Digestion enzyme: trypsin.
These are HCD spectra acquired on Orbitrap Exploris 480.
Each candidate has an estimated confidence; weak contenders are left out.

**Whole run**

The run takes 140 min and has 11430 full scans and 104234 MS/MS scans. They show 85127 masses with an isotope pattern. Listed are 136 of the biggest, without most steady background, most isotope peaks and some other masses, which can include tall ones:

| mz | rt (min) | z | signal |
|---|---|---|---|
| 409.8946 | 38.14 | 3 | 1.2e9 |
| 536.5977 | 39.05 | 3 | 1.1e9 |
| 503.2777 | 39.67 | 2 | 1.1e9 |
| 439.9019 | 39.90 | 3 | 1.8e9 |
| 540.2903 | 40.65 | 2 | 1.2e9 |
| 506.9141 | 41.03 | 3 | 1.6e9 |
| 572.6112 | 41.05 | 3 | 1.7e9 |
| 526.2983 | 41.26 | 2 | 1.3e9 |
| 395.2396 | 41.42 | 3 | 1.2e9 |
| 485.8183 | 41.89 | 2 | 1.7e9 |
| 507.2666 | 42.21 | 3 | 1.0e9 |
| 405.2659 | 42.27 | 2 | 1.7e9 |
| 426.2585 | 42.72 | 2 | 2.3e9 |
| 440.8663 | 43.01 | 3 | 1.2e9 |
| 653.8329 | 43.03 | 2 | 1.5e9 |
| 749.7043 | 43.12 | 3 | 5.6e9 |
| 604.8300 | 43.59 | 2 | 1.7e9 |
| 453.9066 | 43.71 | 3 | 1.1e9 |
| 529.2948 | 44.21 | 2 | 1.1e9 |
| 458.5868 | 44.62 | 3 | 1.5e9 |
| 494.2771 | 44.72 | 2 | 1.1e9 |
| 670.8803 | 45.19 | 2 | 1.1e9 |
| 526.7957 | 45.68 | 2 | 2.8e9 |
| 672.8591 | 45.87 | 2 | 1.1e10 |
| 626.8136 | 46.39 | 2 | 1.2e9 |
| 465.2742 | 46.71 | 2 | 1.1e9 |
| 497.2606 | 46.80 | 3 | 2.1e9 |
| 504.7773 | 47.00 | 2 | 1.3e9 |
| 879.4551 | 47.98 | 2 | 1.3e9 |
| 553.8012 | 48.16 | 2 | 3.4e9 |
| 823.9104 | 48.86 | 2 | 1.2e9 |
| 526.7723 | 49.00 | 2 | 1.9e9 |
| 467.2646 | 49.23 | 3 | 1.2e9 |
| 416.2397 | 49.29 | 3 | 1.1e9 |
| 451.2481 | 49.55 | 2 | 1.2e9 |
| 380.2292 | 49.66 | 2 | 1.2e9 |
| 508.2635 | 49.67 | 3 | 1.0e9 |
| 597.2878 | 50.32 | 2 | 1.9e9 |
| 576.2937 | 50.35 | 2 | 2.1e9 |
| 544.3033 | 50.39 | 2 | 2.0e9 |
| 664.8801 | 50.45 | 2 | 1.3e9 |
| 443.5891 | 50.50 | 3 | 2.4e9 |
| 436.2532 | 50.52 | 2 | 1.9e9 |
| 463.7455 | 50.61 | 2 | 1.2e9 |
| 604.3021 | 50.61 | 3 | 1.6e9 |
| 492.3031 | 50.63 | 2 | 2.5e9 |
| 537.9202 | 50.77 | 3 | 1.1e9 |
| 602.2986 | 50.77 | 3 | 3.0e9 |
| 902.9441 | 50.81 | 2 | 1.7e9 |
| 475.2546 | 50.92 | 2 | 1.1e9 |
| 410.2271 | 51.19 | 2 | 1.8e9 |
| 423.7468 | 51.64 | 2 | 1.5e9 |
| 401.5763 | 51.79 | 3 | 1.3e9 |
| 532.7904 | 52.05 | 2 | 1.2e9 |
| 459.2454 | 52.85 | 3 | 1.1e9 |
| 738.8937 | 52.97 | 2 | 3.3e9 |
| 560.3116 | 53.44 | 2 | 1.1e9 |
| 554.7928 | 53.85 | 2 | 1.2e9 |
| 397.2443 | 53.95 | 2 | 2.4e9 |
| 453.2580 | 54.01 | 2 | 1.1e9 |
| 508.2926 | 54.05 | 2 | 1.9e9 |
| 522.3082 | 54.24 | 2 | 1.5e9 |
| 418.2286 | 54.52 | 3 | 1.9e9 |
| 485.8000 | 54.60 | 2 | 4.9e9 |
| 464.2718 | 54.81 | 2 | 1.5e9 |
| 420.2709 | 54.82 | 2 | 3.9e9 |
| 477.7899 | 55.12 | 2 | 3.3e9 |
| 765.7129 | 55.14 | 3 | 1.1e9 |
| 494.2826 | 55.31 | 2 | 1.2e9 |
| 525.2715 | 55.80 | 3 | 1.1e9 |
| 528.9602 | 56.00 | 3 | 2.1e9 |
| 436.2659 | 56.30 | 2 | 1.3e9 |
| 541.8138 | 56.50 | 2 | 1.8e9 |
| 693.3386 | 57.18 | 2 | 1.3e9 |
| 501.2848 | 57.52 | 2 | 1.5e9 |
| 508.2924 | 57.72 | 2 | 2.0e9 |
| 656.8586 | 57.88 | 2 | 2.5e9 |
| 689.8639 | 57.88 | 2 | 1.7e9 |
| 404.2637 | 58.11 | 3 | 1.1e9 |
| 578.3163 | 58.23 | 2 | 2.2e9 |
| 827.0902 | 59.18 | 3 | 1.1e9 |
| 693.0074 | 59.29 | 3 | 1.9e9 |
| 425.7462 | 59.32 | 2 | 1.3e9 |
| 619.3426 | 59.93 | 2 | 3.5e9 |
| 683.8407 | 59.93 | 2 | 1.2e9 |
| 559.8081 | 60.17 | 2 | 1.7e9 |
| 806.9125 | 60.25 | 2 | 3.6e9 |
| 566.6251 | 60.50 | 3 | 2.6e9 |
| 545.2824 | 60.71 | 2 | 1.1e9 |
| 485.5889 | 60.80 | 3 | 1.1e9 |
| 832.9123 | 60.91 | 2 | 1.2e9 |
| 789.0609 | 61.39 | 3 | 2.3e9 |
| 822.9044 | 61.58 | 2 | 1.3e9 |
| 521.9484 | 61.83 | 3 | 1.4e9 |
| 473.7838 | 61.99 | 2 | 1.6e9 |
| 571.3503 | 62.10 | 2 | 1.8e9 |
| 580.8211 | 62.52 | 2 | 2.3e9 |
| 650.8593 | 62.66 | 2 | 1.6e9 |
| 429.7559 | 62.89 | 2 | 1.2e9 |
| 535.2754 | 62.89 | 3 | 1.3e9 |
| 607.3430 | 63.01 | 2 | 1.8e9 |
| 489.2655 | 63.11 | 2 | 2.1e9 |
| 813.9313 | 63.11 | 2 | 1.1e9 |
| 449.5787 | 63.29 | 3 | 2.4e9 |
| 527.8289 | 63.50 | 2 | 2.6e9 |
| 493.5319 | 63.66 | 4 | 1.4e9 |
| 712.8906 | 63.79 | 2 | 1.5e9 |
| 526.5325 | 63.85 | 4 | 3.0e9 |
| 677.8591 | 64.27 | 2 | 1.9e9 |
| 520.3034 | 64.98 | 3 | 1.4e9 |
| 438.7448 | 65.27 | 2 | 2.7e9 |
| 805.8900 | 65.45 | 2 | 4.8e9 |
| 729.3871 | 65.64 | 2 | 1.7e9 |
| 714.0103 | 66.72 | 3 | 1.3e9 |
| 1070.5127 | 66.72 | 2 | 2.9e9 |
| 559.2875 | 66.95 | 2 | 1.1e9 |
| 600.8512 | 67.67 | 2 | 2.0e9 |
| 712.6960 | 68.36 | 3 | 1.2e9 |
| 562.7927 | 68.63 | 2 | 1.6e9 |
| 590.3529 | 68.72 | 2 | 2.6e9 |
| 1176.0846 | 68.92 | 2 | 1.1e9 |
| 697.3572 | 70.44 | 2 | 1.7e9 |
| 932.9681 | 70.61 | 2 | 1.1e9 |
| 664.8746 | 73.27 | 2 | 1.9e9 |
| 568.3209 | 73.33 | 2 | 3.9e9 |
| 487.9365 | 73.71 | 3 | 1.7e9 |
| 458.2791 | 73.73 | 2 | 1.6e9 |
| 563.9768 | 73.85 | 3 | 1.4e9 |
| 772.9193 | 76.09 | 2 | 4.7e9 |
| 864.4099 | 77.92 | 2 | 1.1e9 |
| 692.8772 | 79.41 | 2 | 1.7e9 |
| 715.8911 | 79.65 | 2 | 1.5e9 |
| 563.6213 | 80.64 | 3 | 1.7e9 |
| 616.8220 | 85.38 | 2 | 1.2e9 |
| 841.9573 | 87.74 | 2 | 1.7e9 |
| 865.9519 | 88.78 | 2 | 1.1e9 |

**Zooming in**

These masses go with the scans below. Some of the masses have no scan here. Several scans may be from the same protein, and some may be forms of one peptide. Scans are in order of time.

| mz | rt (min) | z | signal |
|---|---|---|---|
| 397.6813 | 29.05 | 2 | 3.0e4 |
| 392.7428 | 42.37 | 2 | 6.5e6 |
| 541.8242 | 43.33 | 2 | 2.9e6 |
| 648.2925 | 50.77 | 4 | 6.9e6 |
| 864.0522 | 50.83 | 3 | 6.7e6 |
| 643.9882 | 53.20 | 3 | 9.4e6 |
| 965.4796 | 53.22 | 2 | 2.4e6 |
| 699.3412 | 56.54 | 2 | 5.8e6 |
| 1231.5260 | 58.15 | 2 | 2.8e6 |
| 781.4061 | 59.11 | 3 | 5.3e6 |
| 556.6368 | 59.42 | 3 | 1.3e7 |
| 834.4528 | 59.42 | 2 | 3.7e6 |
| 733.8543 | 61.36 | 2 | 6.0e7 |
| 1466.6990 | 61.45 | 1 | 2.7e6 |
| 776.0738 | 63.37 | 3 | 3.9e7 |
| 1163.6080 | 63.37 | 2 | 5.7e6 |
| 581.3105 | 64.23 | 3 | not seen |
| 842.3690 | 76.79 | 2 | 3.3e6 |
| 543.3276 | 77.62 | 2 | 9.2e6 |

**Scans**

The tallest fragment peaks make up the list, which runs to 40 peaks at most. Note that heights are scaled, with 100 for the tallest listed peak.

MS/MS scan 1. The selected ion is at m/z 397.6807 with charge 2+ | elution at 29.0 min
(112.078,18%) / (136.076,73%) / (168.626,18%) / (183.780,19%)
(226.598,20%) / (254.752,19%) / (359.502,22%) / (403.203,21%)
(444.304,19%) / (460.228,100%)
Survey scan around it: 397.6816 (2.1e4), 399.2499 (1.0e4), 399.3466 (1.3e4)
Top candidate: GGGYGGGNR 0.80 or something else 0.20
Labelled peaks:
| m/z | ion |
|---|---|
| 136.08 | immonium Y |
| 403.20 | y(4) |
| 460.23 | y(5) |

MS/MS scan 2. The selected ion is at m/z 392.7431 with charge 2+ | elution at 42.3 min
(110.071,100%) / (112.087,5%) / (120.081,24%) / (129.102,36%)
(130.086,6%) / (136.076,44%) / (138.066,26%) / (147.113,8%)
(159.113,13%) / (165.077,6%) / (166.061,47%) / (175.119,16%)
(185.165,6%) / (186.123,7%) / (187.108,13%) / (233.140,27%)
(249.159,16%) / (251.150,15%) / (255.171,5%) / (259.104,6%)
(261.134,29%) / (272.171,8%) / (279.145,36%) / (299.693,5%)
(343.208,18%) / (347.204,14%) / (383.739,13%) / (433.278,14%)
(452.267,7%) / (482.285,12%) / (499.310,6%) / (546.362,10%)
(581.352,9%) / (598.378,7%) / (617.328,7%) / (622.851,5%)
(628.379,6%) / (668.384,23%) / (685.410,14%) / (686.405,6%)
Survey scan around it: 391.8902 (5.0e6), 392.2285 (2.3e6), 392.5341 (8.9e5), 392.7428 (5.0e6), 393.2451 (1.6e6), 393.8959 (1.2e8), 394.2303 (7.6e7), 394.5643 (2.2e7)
Top candidate: VSVARPR 0.98
Labelled peaks:
| m/z | ion |
|---|---|
| 112.09 | immonium R-NH3 |
| 159.11 | a(2) |
| 175.12 | y(1) |
| 187.11 | b(2) |
| 272.17 | y(2) |
| 299.69 | y(5)++ |
| 343.21 | y(6)++ |
| 383.74 | parent-H2O++ |
| 482.29 | y(4)-NH3 |
| 499.31 | y(4) |
| 581.35 | y(5)-NH3 |
| 598.38 | y(5) |
| 668.38 | y(6)-NH3 |
| 685.41 | y(6) |

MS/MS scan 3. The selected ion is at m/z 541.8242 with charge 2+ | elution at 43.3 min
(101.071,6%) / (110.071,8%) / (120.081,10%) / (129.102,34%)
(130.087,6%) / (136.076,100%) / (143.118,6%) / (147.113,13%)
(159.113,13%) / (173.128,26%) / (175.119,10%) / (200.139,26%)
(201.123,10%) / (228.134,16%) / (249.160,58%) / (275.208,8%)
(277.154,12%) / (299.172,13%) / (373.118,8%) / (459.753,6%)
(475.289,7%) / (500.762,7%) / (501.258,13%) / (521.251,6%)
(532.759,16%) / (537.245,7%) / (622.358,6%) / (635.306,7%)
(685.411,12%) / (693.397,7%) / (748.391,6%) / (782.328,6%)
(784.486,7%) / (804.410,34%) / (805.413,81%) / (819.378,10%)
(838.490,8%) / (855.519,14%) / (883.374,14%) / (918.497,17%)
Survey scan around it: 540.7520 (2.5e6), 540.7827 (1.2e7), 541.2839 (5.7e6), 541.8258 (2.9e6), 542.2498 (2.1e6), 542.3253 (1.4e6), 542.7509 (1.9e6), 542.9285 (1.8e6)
Top candidate: NIAVSVARPR 0.90
Labelled peaks:
| m/z | ion |
|---|---|
| 175.12 | y(1) |
| 200.14 | a(2) |
| 228.13 | b(2) |
| 299.17 | b(3) |
| 685.41 | y(6) |
| 784.49 | y(7) |
| 838.49 | y(8)-NH3 |
| 855.52 | y(8) |

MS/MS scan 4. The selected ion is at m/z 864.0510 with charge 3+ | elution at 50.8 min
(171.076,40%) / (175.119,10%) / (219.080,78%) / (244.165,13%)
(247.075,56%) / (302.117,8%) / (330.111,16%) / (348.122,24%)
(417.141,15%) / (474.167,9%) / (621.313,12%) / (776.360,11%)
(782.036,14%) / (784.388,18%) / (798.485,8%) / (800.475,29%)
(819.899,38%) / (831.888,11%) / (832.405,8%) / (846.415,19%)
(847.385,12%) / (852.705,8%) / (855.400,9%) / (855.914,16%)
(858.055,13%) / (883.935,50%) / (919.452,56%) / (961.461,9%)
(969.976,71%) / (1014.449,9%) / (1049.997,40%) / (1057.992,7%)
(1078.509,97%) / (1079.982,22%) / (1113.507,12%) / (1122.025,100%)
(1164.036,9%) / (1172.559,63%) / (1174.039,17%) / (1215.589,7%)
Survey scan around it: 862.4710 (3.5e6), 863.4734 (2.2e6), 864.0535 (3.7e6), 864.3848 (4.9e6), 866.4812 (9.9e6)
Top candidate: DMTSGC(cam)TAQAC(cam)NLRDNYSELRK 0.90
Labelled peaks:
| m/z | ion |
|---|---|
| 219.08 | a(2) |
| 247.08 | b(2) |
| 330.11 | b(3)-H2O |
| 348.12 | b(3) |
| 417.14 | b(4)-H2O |
| 474.17 | b(5)-H2O |
| 782.04 | y(20)+++ |
| 784.39 | y(12)++ |
| 819.90 | y(13)++ |
| 858.06 | parent-H2O+++ |
| 883.94 | y(14)++ |
| 919.45 | y(15)++ |
| 961.46 | y(16)-NH3++ |
| 969.98 | y(16)++ |
| 1050.00 | y(17)++ |
| 1078.51 | y(18)++ |
| 1113.51 | y(19)-NH3++ |
| 1122.03 | y(19)++ |
| 1164.04 | y(20)-NH3++ |
| 1172.56 | y(20)++ |

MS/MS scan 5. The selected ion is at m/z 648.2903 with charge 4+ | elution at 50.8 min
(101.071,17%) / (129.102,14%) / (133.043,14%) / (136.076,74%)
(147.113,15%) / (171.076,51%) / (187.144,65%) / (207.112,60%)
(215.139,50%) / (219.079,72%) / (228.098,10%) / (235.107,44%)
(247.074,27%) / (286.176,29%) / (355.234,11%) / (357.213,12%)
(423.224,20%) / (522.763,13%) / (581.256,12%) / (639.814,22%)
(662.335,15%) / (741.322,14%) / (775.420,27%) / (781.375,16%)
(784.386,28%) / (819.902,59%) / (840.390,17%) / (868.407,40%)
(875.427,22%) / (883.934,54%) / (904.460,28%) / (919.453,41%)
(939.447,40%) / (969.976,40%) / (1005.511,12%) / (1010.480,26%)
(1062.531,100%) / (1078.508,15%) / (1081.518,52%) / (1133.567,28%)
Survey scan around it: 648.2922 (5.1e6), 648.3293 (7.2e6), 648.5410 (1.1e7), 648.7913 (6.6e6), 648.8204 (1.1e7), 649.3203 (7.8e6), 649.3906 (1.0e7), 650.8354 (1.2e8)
Same neutral mass as scan 4, in a different charge state and at about the same time. Shared peaks include scan 4's b(2), y(12)++, y(13)++, y(14)++, y(15)++, y(16)++ and y(18)++.
Top candidate: DMTSGC(cam)TAQAC(cam)NLRDNYSELRK 0.90
Labelled peaks:
| m/z | ion |
|---|---|
| 101.07 | immonium Q |
| 129.10 | y(1)-H2O |
| 133.04 | immonium C(cam) |
| 136.08 | immonium Y |
| 147.11 | y(1) |
| 219.08 | a(2) |
| 247.07 | b(2) |
| 784.39 | y(12)++ |
| 819.90 | y(13)++ |
| 875.43 | y(14)-NH3++ |
| 883.93 | y(14)++ |
| 919.45 | y(15)++ |
| 969.98 | y(16)++ |
| 1078.51 | y(18)++ |
Probably co-isolated: TLAAASSLGM(ox)TEK, charge 2, m/z 648.33; its peaks: b(2) 215.14, b(3) 286.18, b(4) 357.21, y(5) 581.26, y(7) 781.38, y(8) 868.41, y(9) 939.45, y(10) 1010.48, y(11) 1081.52

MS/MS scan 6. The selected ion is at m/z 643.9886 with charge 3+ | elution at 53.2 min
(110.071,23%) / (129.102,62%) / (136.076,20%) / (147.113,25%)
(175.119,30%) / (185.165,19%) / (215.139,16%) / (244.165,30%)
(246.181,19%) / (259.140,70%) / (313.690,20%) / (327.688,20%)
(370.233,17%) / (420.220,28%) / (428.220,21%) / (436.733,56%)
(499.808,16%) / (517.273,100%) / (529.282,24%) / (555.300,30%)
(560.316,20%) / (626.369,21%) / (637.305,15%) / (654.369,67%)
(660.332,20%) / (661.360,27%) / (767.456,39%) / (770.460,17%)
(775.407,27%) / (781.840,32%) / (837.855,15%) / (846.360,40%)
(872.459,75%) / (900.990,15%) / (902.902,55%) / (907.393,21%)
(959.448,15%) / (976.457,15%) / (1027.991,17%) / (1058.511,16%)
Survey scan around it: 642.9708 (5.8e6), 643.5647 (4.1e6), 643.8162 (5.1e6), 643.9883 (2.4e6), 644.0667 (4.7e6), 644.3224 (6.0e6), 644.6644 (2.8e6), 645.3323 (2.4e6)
Top candidate: EIKDDIGTDAPNTGNLTR 0.90
Labelled peaks:
| m/z | ion |
|---|---|
| 175.12 | y(1) |
| 215.14 | a(2) |
| 259.14 | y(2)-NH3 |
| 428.22 | y(8)-NH3++ |
| 436.73 | y(8)++ |
| 560.32 | y(5) |
| 661.36 | y(6) |
| 775.41 | y(7) |
| 872.46 | y(8) |
Probably co-isolated: GNRVQVILEC(cam)TEHKDSGMPGTSR, charge 4, m/z 643.57; its peaks: y(4) 420.22, y(5) 517.27, b(5) 555.30, b(6) 654.37, b(7) 767.46, y(9) 907.39

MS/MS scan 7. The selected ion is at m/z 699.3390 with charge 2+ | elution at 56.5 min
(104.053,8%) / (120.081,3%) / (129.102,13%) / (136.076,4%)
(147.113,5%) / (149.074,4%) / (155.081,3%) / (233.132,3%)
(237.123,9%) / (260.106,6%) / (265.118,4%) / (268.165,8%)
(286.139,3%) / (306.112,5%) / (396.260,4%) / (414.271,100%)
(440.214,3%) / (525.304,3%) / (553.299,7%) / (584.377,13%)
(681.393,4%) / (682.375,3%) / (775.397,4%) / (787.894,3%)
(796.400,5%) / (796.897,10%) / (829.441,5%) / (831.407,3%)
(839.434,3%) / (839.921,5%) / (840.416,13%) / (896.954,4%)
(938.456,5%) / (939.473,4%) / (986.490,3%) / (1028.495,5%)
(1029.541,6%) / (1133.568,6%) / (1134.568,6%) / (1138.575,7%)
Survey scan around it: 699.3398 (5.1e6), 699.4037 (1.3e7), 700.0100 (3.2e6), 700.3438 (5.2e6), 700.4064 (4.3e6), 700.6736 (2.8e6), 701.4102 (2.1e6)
Top candidate: MQSLYDAVNTQK 0.90
Labelled peaks:
| m/z | ion |
|---|---|
| 104.05 | immonium M |
| 129.10 | y(1)-H2O |
| 136.08 | immonium Y |
| 147.11 | y(1) |
| 260.11 | b(2) |
| 775.40 | y(7) |
| 938.46 | y(8) |
| 1138.58 | y(10) |

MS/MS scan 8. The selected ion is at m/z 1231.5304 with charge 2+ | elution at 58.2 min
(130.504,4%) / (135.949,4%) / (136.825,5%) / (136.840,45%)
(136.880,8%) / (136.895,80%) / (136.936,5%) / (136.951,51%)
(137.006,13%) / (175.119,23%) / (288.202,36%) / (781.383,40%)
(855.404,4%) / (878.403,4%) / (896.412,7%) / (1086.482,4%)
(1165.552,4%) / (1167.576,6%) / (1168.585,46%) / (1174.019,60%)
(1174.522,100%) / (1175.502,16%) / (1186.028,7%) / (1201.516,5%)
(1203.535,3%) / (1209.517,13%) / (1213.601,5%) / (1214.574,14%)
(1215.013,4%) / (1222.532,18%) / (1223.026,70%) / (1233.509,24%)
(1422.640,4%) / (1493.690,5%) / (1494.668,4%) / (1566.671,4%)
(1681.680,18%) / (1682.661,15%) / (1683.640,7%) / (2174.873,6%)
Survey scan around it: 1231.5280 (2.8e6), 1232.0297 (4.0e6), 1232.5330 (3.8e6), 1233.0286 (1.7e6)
Top candidate: DMTSGC(cam)TAQAC(cam)NLRDNYSELR 0.90
Labelled peaks:
| m/z | ion |
|---|---|
| 175.12 | y(1) |
| 288.20 | y(2) |
| 781.38 | y(6) |
| 855.40 | y(14)++ |
| 878.40 | y(7)-H2O |
| 896.41 | y(7) |
| 1174.02 | y(20)++ |
| 1174.52 | y(20)++ iso1 |
| 1222.53 | parent-H2O++ |
| 1223.03 | parent-NH3++ |
| 1422.64 | y(11)-NH3 |
| 1493.69 | y(12)-NH3 |
| 1566.67 | b(14) |
| 1681.68 | b(15) |
| 2174.87 | b(19) |

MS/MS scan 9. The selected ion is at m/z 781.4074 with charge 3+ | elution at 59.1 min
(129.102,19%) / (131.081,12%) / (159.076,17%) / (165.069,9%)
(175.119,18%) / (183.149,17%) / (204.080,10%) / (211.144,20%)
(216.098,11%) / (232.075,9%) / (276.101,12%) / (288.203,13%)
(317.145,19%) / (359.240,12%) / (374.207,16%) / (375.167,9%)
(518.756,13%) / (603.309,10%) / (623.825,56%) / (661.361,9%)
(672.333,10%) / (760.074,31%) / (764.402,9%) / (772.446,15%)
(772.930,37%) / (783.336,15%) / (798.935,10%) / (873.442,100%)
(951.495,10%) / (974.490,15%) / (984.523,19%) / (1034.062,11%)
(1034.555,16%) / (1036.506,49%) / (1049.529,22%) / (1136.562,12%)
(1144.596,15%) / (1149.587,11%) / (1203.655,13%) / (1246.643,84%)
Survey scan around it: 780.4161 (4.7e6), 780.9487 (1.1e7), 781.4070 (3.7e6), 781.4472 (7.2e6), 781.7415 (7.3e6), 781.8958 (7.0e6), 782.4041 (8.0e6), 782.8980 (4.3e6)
Top candidate: M(ox)QVGDKAPEILGINEKGEEIR 0.90
Labelled peaks:
| m/z | ion |
|---|---|
| 175.12 | y(1) |
| 276.10 | b(2) |
| 288.20 | y(2) |
| 375.17 | b(3) |
| 603.31 | y(5) |
| 760.07 | parent-CH4SO+++ |
| 798.94 | y(14)++ |
| 974.49 | y(8) |
| 984.52 | y(18)++ |
| 1034.06 | y(19)++ |
| 1034.56 | y(19)++ iso1 |
| 1144.60 | y(10) |
Probably co-isolated: SAGTPIYPDANSTLR, charge 2, m/z 781.89; its peaks: b(2) 159.08, b(3) 216.10, b(4) 317.15, y(6) 661.36, y(8) 873.44, y(9) 1036.51, y(10) 1149.59, y(11) 1246.64

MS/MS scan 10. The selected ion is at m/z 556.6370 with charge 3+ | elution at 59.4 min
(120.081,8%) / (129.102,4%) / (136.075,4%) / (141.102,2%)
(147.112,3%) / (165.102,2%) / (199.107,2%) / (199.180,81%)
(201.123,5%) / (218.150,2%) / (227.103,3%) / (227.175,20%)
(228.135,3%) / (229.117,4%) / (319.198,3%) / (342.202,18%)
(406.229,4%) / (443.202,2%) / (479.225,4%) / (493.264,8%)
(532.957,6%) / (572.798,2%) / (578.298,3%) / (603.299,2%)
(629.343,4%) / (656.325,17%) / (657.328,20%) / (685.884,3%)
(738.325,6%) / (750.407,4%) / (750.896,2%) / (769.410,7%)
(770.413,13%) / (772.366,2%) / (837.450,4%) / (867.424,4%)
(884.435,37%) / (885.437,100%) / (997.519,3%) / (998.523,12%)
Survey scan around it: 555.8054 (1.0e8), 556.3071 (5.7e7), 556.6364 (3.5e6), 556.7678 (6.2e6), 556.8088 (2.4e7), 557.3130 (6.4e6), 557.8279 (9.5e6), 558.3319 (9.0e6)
Top candidate: APEILGINEKGEEIR 0.90
Labelled peaks:
| m/z | ion |
|---|---|
| 141.10 | a(2) |
| 532.96 | y(14)+++ |
| 572.80 | y(10)++ |
| 629.34 | y(11)++ |
| 685.88 | y(12)++ |
| 750.41 | y(13)++ |
Probably co-isolated: LIDIYSSTAK, charge 2, m/z 555.81; its peaks: y(1) 147.11, y(2) 218.15, b(2) 227.18, y(3) 319.20, b(3) 342.20, y(4) 406.23, y(5) 493.26, y(6) 656.33, y(7) 769.41, y(8) 884.44, y(9) 997.52

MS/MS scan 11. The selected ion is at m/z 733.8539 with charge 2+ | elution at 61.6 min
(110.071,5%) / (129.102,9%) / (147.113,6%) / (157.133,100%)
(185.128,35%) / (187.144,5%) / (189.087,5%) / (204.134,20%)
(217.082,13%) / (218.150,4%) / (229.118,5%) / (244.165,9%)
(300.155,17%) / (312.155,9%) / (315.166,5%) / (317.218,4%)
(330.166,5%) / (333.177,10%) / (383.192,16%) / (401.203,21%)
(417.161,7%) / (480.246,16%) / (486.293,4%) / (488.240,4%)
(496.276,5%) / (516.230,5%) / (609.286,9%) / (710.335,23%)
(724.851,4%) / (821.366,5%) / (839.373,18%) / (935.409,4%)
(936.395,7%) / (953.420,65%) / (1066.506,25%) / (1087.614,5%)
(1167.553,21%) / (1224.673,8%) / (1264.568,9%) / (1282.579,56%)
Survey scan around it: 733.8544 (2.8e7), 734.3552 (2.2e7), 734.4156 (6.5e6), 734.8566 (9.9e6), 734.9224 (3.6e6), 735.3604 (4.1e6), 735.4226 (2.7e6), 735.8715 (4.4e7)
Top candidate: AIDTLNETEFEGK 0.99
Labelled peaks:
| m/z | ion |
|---|---|
| 129.10 | y(1)-H2O |
| 147.11 | y(1) |
| 157.13 | a(2) |
| 185.13 | b(2) |
| 189.09 | internal-DT-CO |
| 204.13 | y(2) |
| 217.08 | internal-DT |
| 229.12 | internal-ID |
| 300.16 | b(3) |
| 312.16 | internal-IDT-H2O |
| 315.17 | y(3)-H2O |
| 330.17 | internal-IDT |
| 333.18 | y(3) |
| 383.19 | b(4)-H2O |
| 401.20 | b(4) |
| 480.25 | y(4) |
| 496.28 | b(5)-H2O |
| 609.29 | y(5) |
| 710.34 | y(6) |
| 724.85 | parent-H2O++ |
| 821.37 | y(7)-H2O |
| 839.37 | y(7) |
| 935.41 | y(8)-H2O |
| 936.40 | y(8)-NH3 |
| 953.42 | y(8) |
| 1066.51 | y(9) |
| 1167.55 | y(10) |
| 1264.57 | y(11)-H2O |
| 1282.58 | y(11) |

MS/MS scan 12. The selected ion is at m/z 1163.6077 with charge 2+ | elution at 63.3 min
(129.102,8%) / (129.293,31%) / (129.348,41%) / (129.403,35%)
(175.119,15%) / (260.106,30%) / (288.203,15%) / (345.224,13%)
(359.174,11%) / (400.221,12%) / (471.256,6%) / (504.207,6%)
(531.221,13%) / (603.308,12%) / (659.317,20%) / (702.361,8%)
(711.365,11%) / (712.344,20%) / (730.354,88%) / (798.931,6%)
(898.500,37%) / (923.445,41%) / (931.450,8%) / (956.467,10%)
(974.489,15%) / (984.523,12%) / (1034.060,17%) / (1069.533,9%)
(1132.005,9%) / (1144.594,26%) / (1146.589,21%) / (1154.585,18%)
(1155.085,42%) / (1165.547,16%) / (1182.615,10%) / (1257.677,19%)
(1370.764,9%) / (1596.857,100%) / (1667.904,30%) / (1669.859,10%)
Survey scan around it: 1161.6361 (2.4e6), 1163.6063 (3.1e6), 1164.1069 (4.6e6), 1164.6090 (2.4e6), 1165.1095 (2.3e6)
Compared with scan 9, the neutral mass is about 16.00 Da lighter. Recurring here: scan 9's y(1), y(2), y(5), y(8), y(10), y(14)++, y(18)++ and y(19)++. Shifted by that mass: that scan's b(2) to 260.11, b(3) to 359.17.
Top candidate: MQVGDKAPEILGINEKGEEIR 0.99
Labelled peaks:
| m/z | ion |
|---|---|
| 175.12 | y(1) |
| 260.11 | b(2) |
| 288.20 | y(2) |
| 359.17 | b(3) |
| 400.22 | y(3)-NH3 |
| 531.22 | b(5) |
| 603.31 | y(5) |
| 659.32 | b(6) |
| 702.36 | a(7) |
| 712.34 | b(7)-H2O |
| 730.35 | b(7) |
| 798.93 | y(14)++ |
| 898.50 | y(16)++ |
| 974.49 | y(8) |
| 984.52 | y(18)++ |
| 1034.06 | y(19)++ |
| 1069.53 | b(10) |
| 1144.59 | y(10) |
| 1155.09 | parent-NH3++ |
| 1182.62 | b(11) |
| 1257.68 | y(11) |
| 1370.76 | y(12) |
| 1596.86 | y(14) |
| 1667.90 | y(15) |

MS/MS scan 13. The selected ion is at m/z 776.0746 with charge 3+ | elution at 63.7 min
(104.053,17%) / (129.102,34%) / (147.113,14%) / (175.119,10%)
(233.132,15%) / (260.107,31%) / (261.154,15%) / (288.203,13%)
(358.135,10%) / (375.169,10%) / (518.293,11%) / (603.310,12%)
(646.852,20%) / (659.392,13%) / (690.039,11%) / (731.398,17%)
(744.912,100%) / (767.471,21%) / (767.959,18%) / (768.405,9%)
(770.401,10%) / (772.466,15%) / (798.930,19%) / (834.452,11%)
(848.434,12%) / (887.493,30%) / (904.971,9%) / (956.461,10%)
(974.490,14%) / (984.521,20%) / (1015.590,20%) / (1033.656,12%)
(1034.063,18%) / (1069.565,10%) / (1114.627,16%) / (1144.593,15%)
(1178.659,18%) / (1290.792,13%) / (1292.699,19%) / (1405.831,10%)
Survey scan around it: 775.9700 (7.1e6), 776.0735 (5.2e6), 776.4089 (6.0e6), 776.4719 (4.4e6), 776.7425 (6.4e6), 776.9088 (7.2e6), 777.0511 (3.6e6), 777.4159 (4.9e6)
Same neutral mass as scan 12, in a different charge state and at about the same time. The peaks in common include that scan's y(1), y(2), y(5), y(8), y(10), y(14)++, y(18)++ and y(19)++.
Top candidate: MQVGDKAPEILGINEKGEEIR 0.99
Labelled peaks:
| m/z | ion |
|---|---|
| 104.05 | immonium M |
| 175.12 | y(1) |
| 260.11 | b(2) |
| 288.20 | y(2) |
| 603.31 | y(5) |
| 731.40 | y(6) |
| 770.40 | parent-NH3+++ |
| 798.93 | y(14)++ |
| 834.45 | y(15)++ |
| 956.46 | b(9) |
| 974.49 | y(8) |
| 984.52 | y(18)++ |
| 1034.06 | y(19)++ |
| 1069.57 | y(9)-H2O |
| 1144.59 | y(10) |
Probably co-isolated: M(ox)INYKDLGLVNTR, charge 2, m/z 776.91; its peaks: b(3) 375.17, y(7) 772.47, y(8) 887.49, y(9) 1015.59, y(10) 1178.66, y(11) 1292.70

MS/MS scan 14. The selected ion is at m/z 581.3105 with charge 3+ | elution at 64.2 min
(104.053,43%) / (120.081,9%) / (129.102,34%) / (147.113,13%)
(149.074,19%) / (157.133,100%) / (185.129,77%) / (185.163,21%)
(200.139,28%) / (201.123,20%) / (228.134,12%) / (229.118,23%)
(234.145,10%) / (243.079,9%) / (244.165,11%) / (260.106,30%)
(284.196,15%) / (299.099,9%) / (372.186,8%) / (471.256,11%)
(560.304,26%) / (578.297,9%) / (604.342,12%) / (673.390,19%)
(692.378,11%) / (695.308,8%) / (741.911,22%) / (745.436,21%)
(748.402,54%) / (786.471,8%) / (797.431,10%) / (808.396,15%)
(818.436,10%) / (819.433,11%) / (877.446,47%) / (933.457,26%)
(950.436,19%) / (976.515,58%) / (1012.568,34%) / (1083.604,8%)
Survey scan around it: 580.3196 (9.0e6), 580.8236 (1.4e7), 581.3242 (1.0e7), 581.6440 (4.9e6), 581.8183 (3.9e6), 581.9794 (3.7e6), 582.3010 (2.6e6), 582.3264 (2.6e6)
Compared with scan 12, the neutral mass is about 584.29 Da lighter. The peaks in common include scan 12's b(2). Moved by the same mass: scan 12's y(10) to 560.30 (y(5) here), y(11) to 673.39 (y(6) here), y(12) to 786.47 (y(7) here), y(14) to 1012.57 (y(9) here), y(15) to 1083.60 (y(10) here).
Top candidate: MQVGDKAPEILGINEK 0.99
Labelled peaks:
| m/z | ion |
|---|---|
| 104.05 | immonium M |
| 129.10 | y(1)-H2O |
| 147.11 | y(1) |
| 243.08 | b(2)-NH3 |
| 260.11 | b(2) |
| 284.20 | internal-ILG |
| 372.19 | y(3)-H2O |
| 560.30 | y(5) |
| 673.39 | y(6) |
| 692.38 | y(13)++ |
| 741.91 | y(14)++ |
| 786.47 | y(7) |
| 797.43 | y(15)-NH3++ |
| 1012.57 | y(9) |
| 1083.60 | y(10) |

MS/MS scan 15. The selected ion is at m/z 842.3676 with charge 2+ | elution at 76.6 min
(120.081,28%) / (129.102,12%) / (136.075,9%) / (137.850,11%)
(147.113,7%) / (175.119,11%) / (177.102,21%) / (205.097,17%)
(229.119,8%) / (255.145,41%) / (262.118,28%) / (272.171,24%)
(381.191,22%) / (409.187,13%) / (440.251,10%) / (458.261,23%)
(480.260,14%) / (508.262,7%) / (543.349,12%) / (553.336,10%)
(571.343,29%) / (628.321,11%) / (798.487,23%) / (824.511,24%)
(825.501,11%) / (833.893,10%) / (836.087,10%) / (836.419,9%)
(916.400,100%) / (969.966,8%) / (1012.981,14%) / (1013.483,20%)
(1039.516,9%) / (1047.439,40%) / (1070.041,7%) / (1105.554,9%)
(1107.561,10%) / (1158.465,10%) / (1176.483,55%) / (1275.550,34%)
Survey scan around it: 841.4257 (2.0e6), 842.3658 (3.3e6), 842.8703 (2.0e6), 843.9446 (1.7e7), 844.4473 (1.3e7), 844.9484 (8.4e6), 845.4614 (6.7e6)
Top candidate: GFGFVEMPNDEEGQK 0.99
Labelled peaks:
| m/z | ion |
|---|---|
| 120.08 | immonium F |
| 129.10 | y(1)-H2O |
| 147.11 | y(1) |
| 177.10 | a(2) |
| 205.10 | b(2) |
| 229.12 | internal-VE |
| 262.12 | b(3) |
| 381.19 | a(4) |
| 409.19 | b(4) |
| 916.40 | y(8) |
| 1047.44 | y(9) |
| 1158.47 | y(10)-H2O |
| 1176.48 | y(10) |
| 1275.55 | y(11) |

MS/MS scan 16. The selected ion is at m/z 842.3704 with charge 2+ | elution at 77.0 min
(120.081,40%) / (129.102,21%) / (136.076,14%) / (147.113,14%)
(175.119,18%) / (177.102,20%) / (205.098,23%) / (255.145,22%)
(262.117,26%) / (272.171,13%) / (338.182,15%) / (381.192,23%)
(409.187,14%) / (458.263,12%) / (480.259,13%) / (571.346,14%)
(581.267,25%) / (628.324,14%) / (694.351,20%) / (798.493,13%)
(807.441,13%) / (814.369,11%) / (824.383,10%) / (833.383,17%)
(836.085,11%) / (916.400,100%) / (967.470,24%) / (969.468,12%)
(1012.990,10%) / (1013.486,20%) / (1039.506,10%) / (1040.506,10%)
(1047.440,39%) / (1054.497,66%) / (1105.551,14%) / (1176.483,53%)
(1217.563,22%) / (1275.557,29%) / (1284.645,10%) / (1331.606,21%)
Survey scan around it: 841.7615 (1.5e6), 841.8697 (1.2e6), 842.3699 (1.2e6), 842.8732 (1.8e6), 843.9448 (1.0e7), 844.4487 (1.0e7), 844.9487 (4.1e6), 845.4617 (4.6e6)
The same precursor as scan 15 and at about the same time. Shared peaks include scan 15's b(2), b(3), b(4), y(1), y(8), y(9), y(10) and y(11).
Top candidate: GFGFVEMPNDEEGQK 0.99
Labelled peaks:
| m/z | ion |
|---|---|
| 120.08 | immonium F |
| 129.10 | y(1)-H2O |
| 147.11 | y(1) |
| 177.10 | a(2) |
| 205.10 | b(2) |
| 262.12 | b(3) |
| 381.19 | a(4) |
| 409.19 | b(4) |
| 916.40 | y(8) |
| 1047.44 | y(9) |
| 1176.48 | y(10) |
| 1275.56 | y(11) |
Probably co-isolated: FGM(ox)NYSC(cam)LLNEYR, charge 2, m/z 841.87; its peaks: y(1) 175.12, y(2) 338.18, y(4) 581.27, y(5) 694.35, y(6) 807.44, y(7) 967.47, y(8) 1054.50, y(9) 1217.56, y(10) 1331.61

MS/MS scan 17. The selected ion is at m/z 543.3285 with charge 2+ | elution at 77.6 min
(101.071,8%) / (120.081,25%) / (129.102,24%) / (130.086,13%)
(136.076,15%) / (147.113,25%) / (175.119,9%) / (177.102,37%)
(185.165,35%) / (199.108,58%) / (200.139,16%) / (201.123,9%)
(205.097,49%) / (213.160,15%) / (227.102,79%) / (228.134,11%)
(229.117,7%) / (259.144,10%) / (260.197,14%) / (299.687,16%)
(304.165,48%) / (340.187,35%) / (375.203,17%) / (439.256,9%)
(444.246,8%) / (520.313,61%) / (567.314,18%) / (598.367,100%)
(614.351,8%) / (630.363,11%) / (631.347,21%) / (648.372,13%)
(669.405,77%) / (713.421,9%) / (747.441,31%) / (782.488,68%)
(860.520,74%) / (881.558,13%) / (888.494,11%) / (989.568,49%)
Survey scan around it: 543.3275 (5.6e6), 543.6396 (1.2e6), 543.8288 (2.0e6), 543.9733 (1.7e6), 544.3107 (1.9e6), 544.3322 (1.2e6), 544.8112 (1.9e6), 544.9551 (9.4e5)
Top candidate: GFVIAPIVNR 0.99
Labelled peaks:
| m/z | ion |
|---|---|
| 120.08 | immonium F |
| 175.12 | y(1) |
| 177.10 | a(2) |
| 205.10 | b(2) |
| 299.69 | y(5)++ |
| 304.17 | b(3) |
| 598.37 | y(5) |
| 669.41 | y(6) |
| 782.49 | y(7) |
| 881.56 | y(8) |
Probably co-isolated: NLFVGLPEAK, charge 2, m/z 544.31; its peaks: y(1) 147.11, b(2) 228.13, b(3) 375.20, y(4) 444.25, y(6) 614.35, y(7) 713.42

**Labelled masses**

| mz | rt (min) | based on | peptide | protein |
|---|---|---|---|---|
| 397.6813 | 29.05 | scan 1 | GGGYGGGNR (uncertain) | RNA-binding protein (A0A412XRD2), if the peptide is right |
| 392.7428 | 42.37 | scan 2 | VSVARPR | RNA-binding protein (A0A412XRD2) |
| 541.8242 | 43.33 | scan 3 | NIAVSVARPR | RNA-binding protein (A0A412XRD2) |
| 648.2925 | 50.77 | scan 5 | DMTSGC(cam)TAQAC(cam)NLRDNYSELRK | thioredoxin-dependent peroxiredoxin (A0A412PG88) |
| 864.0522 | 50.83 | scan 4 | DMTSGC(cam)TAQAC(cam)NLRDNYSELRK | thioredoxin-dependent peroxiredoxin (A0A412PG88) |
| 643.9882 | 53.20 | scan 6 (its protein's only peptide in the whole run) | EIKDDIGTDAPNTGNLTR | ung (rests on one peptide) |
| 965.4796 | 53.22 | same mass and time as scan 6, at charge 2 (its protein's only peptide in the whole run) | EIKDDIGTDAPNTGNLTR | ung (rests on one peptide) |
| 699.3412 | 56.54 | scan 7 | MQSLYDAVNTQK | DUF3829 domain-containing protein (A0A3E4L1S2) |
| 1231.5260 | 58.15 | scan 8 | DMTSGC(cam)TAQAC(cam)NLRDNYSELR | thioredoxin-dependent peroxiredoxin (A0A412PG88) |
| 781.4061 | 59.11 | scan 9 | M(ox)QVGDKAPEILGINEKGEEIR | thioredoxin-dependent peroxiredoxin (A0A412PG88) |
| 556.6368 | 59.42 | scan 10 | APEILGINEKGEEIR | thioredoxin-dependent peroxiredoxin (A0A412PG88) |
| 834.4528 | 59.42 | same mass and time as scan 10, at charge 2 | APEILGINEKGEEIR | thioredoxin-dependent peroxiredoxin (A0A412PG88) |
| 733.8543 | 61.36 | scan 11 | AIDTLNETEFEGK | RNA-binding protein (A0A412XRD2) |
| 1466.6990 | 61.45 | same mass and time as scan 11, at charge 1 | AIDTLNETEFEGK | RNA-binding protein (A0A412XRD2) |
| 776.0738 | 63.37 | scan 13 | MQVGDKAPEILGINEKGEEIR | thioredoxin-dependent peroxiredoxin (A0A412PG88) |
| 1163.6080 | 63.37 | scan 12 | MQVGDKAPEILGINEKGEEIR | thioredoxin-dependent peroxiredoxin (A0A412PG88) |
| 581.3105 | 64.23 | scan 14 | MQVGDKAPEILGINEK | thioredoxin-dependent peroxiredoxin (A0A412PG88) |
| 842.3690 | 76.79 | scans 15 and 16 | GFGFVEMPNDEEGQK | RNA-binding protein (A0A412XRD2) |
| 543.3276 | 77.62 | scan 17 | GFVIAPIVNR | DUF3829 domain-containing protein (A0A3E4L1S2) |

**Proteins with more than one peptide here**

- Scans 2, 3, 11, 15 and 16: 4 peptides of RNA-binding protein (DWW10_23810, A0A412XRD2, Bacteroides intestinalis). These scans cover residues 43-80 of its 128 residues. Scan 1 may belong here too.
- Scans 4, 5, 8, 9, 10, 12, 13 and 14: 5 peptides of thioredoxin-dependent peroxiredoxin (DWX27_03315, A0A412PG88, Bacteroides intestinalis). These scans cover residues 2-22 and 39-60 of its 149 residues.
- Scans 7 and 17: 2 peptides of DUF3829 domain-containing protein (DWX27_22635, A0A3E4L1S2, Bacteroides intestinalis). These scans cover residues 71-80 and 216-227 of its 293 residues.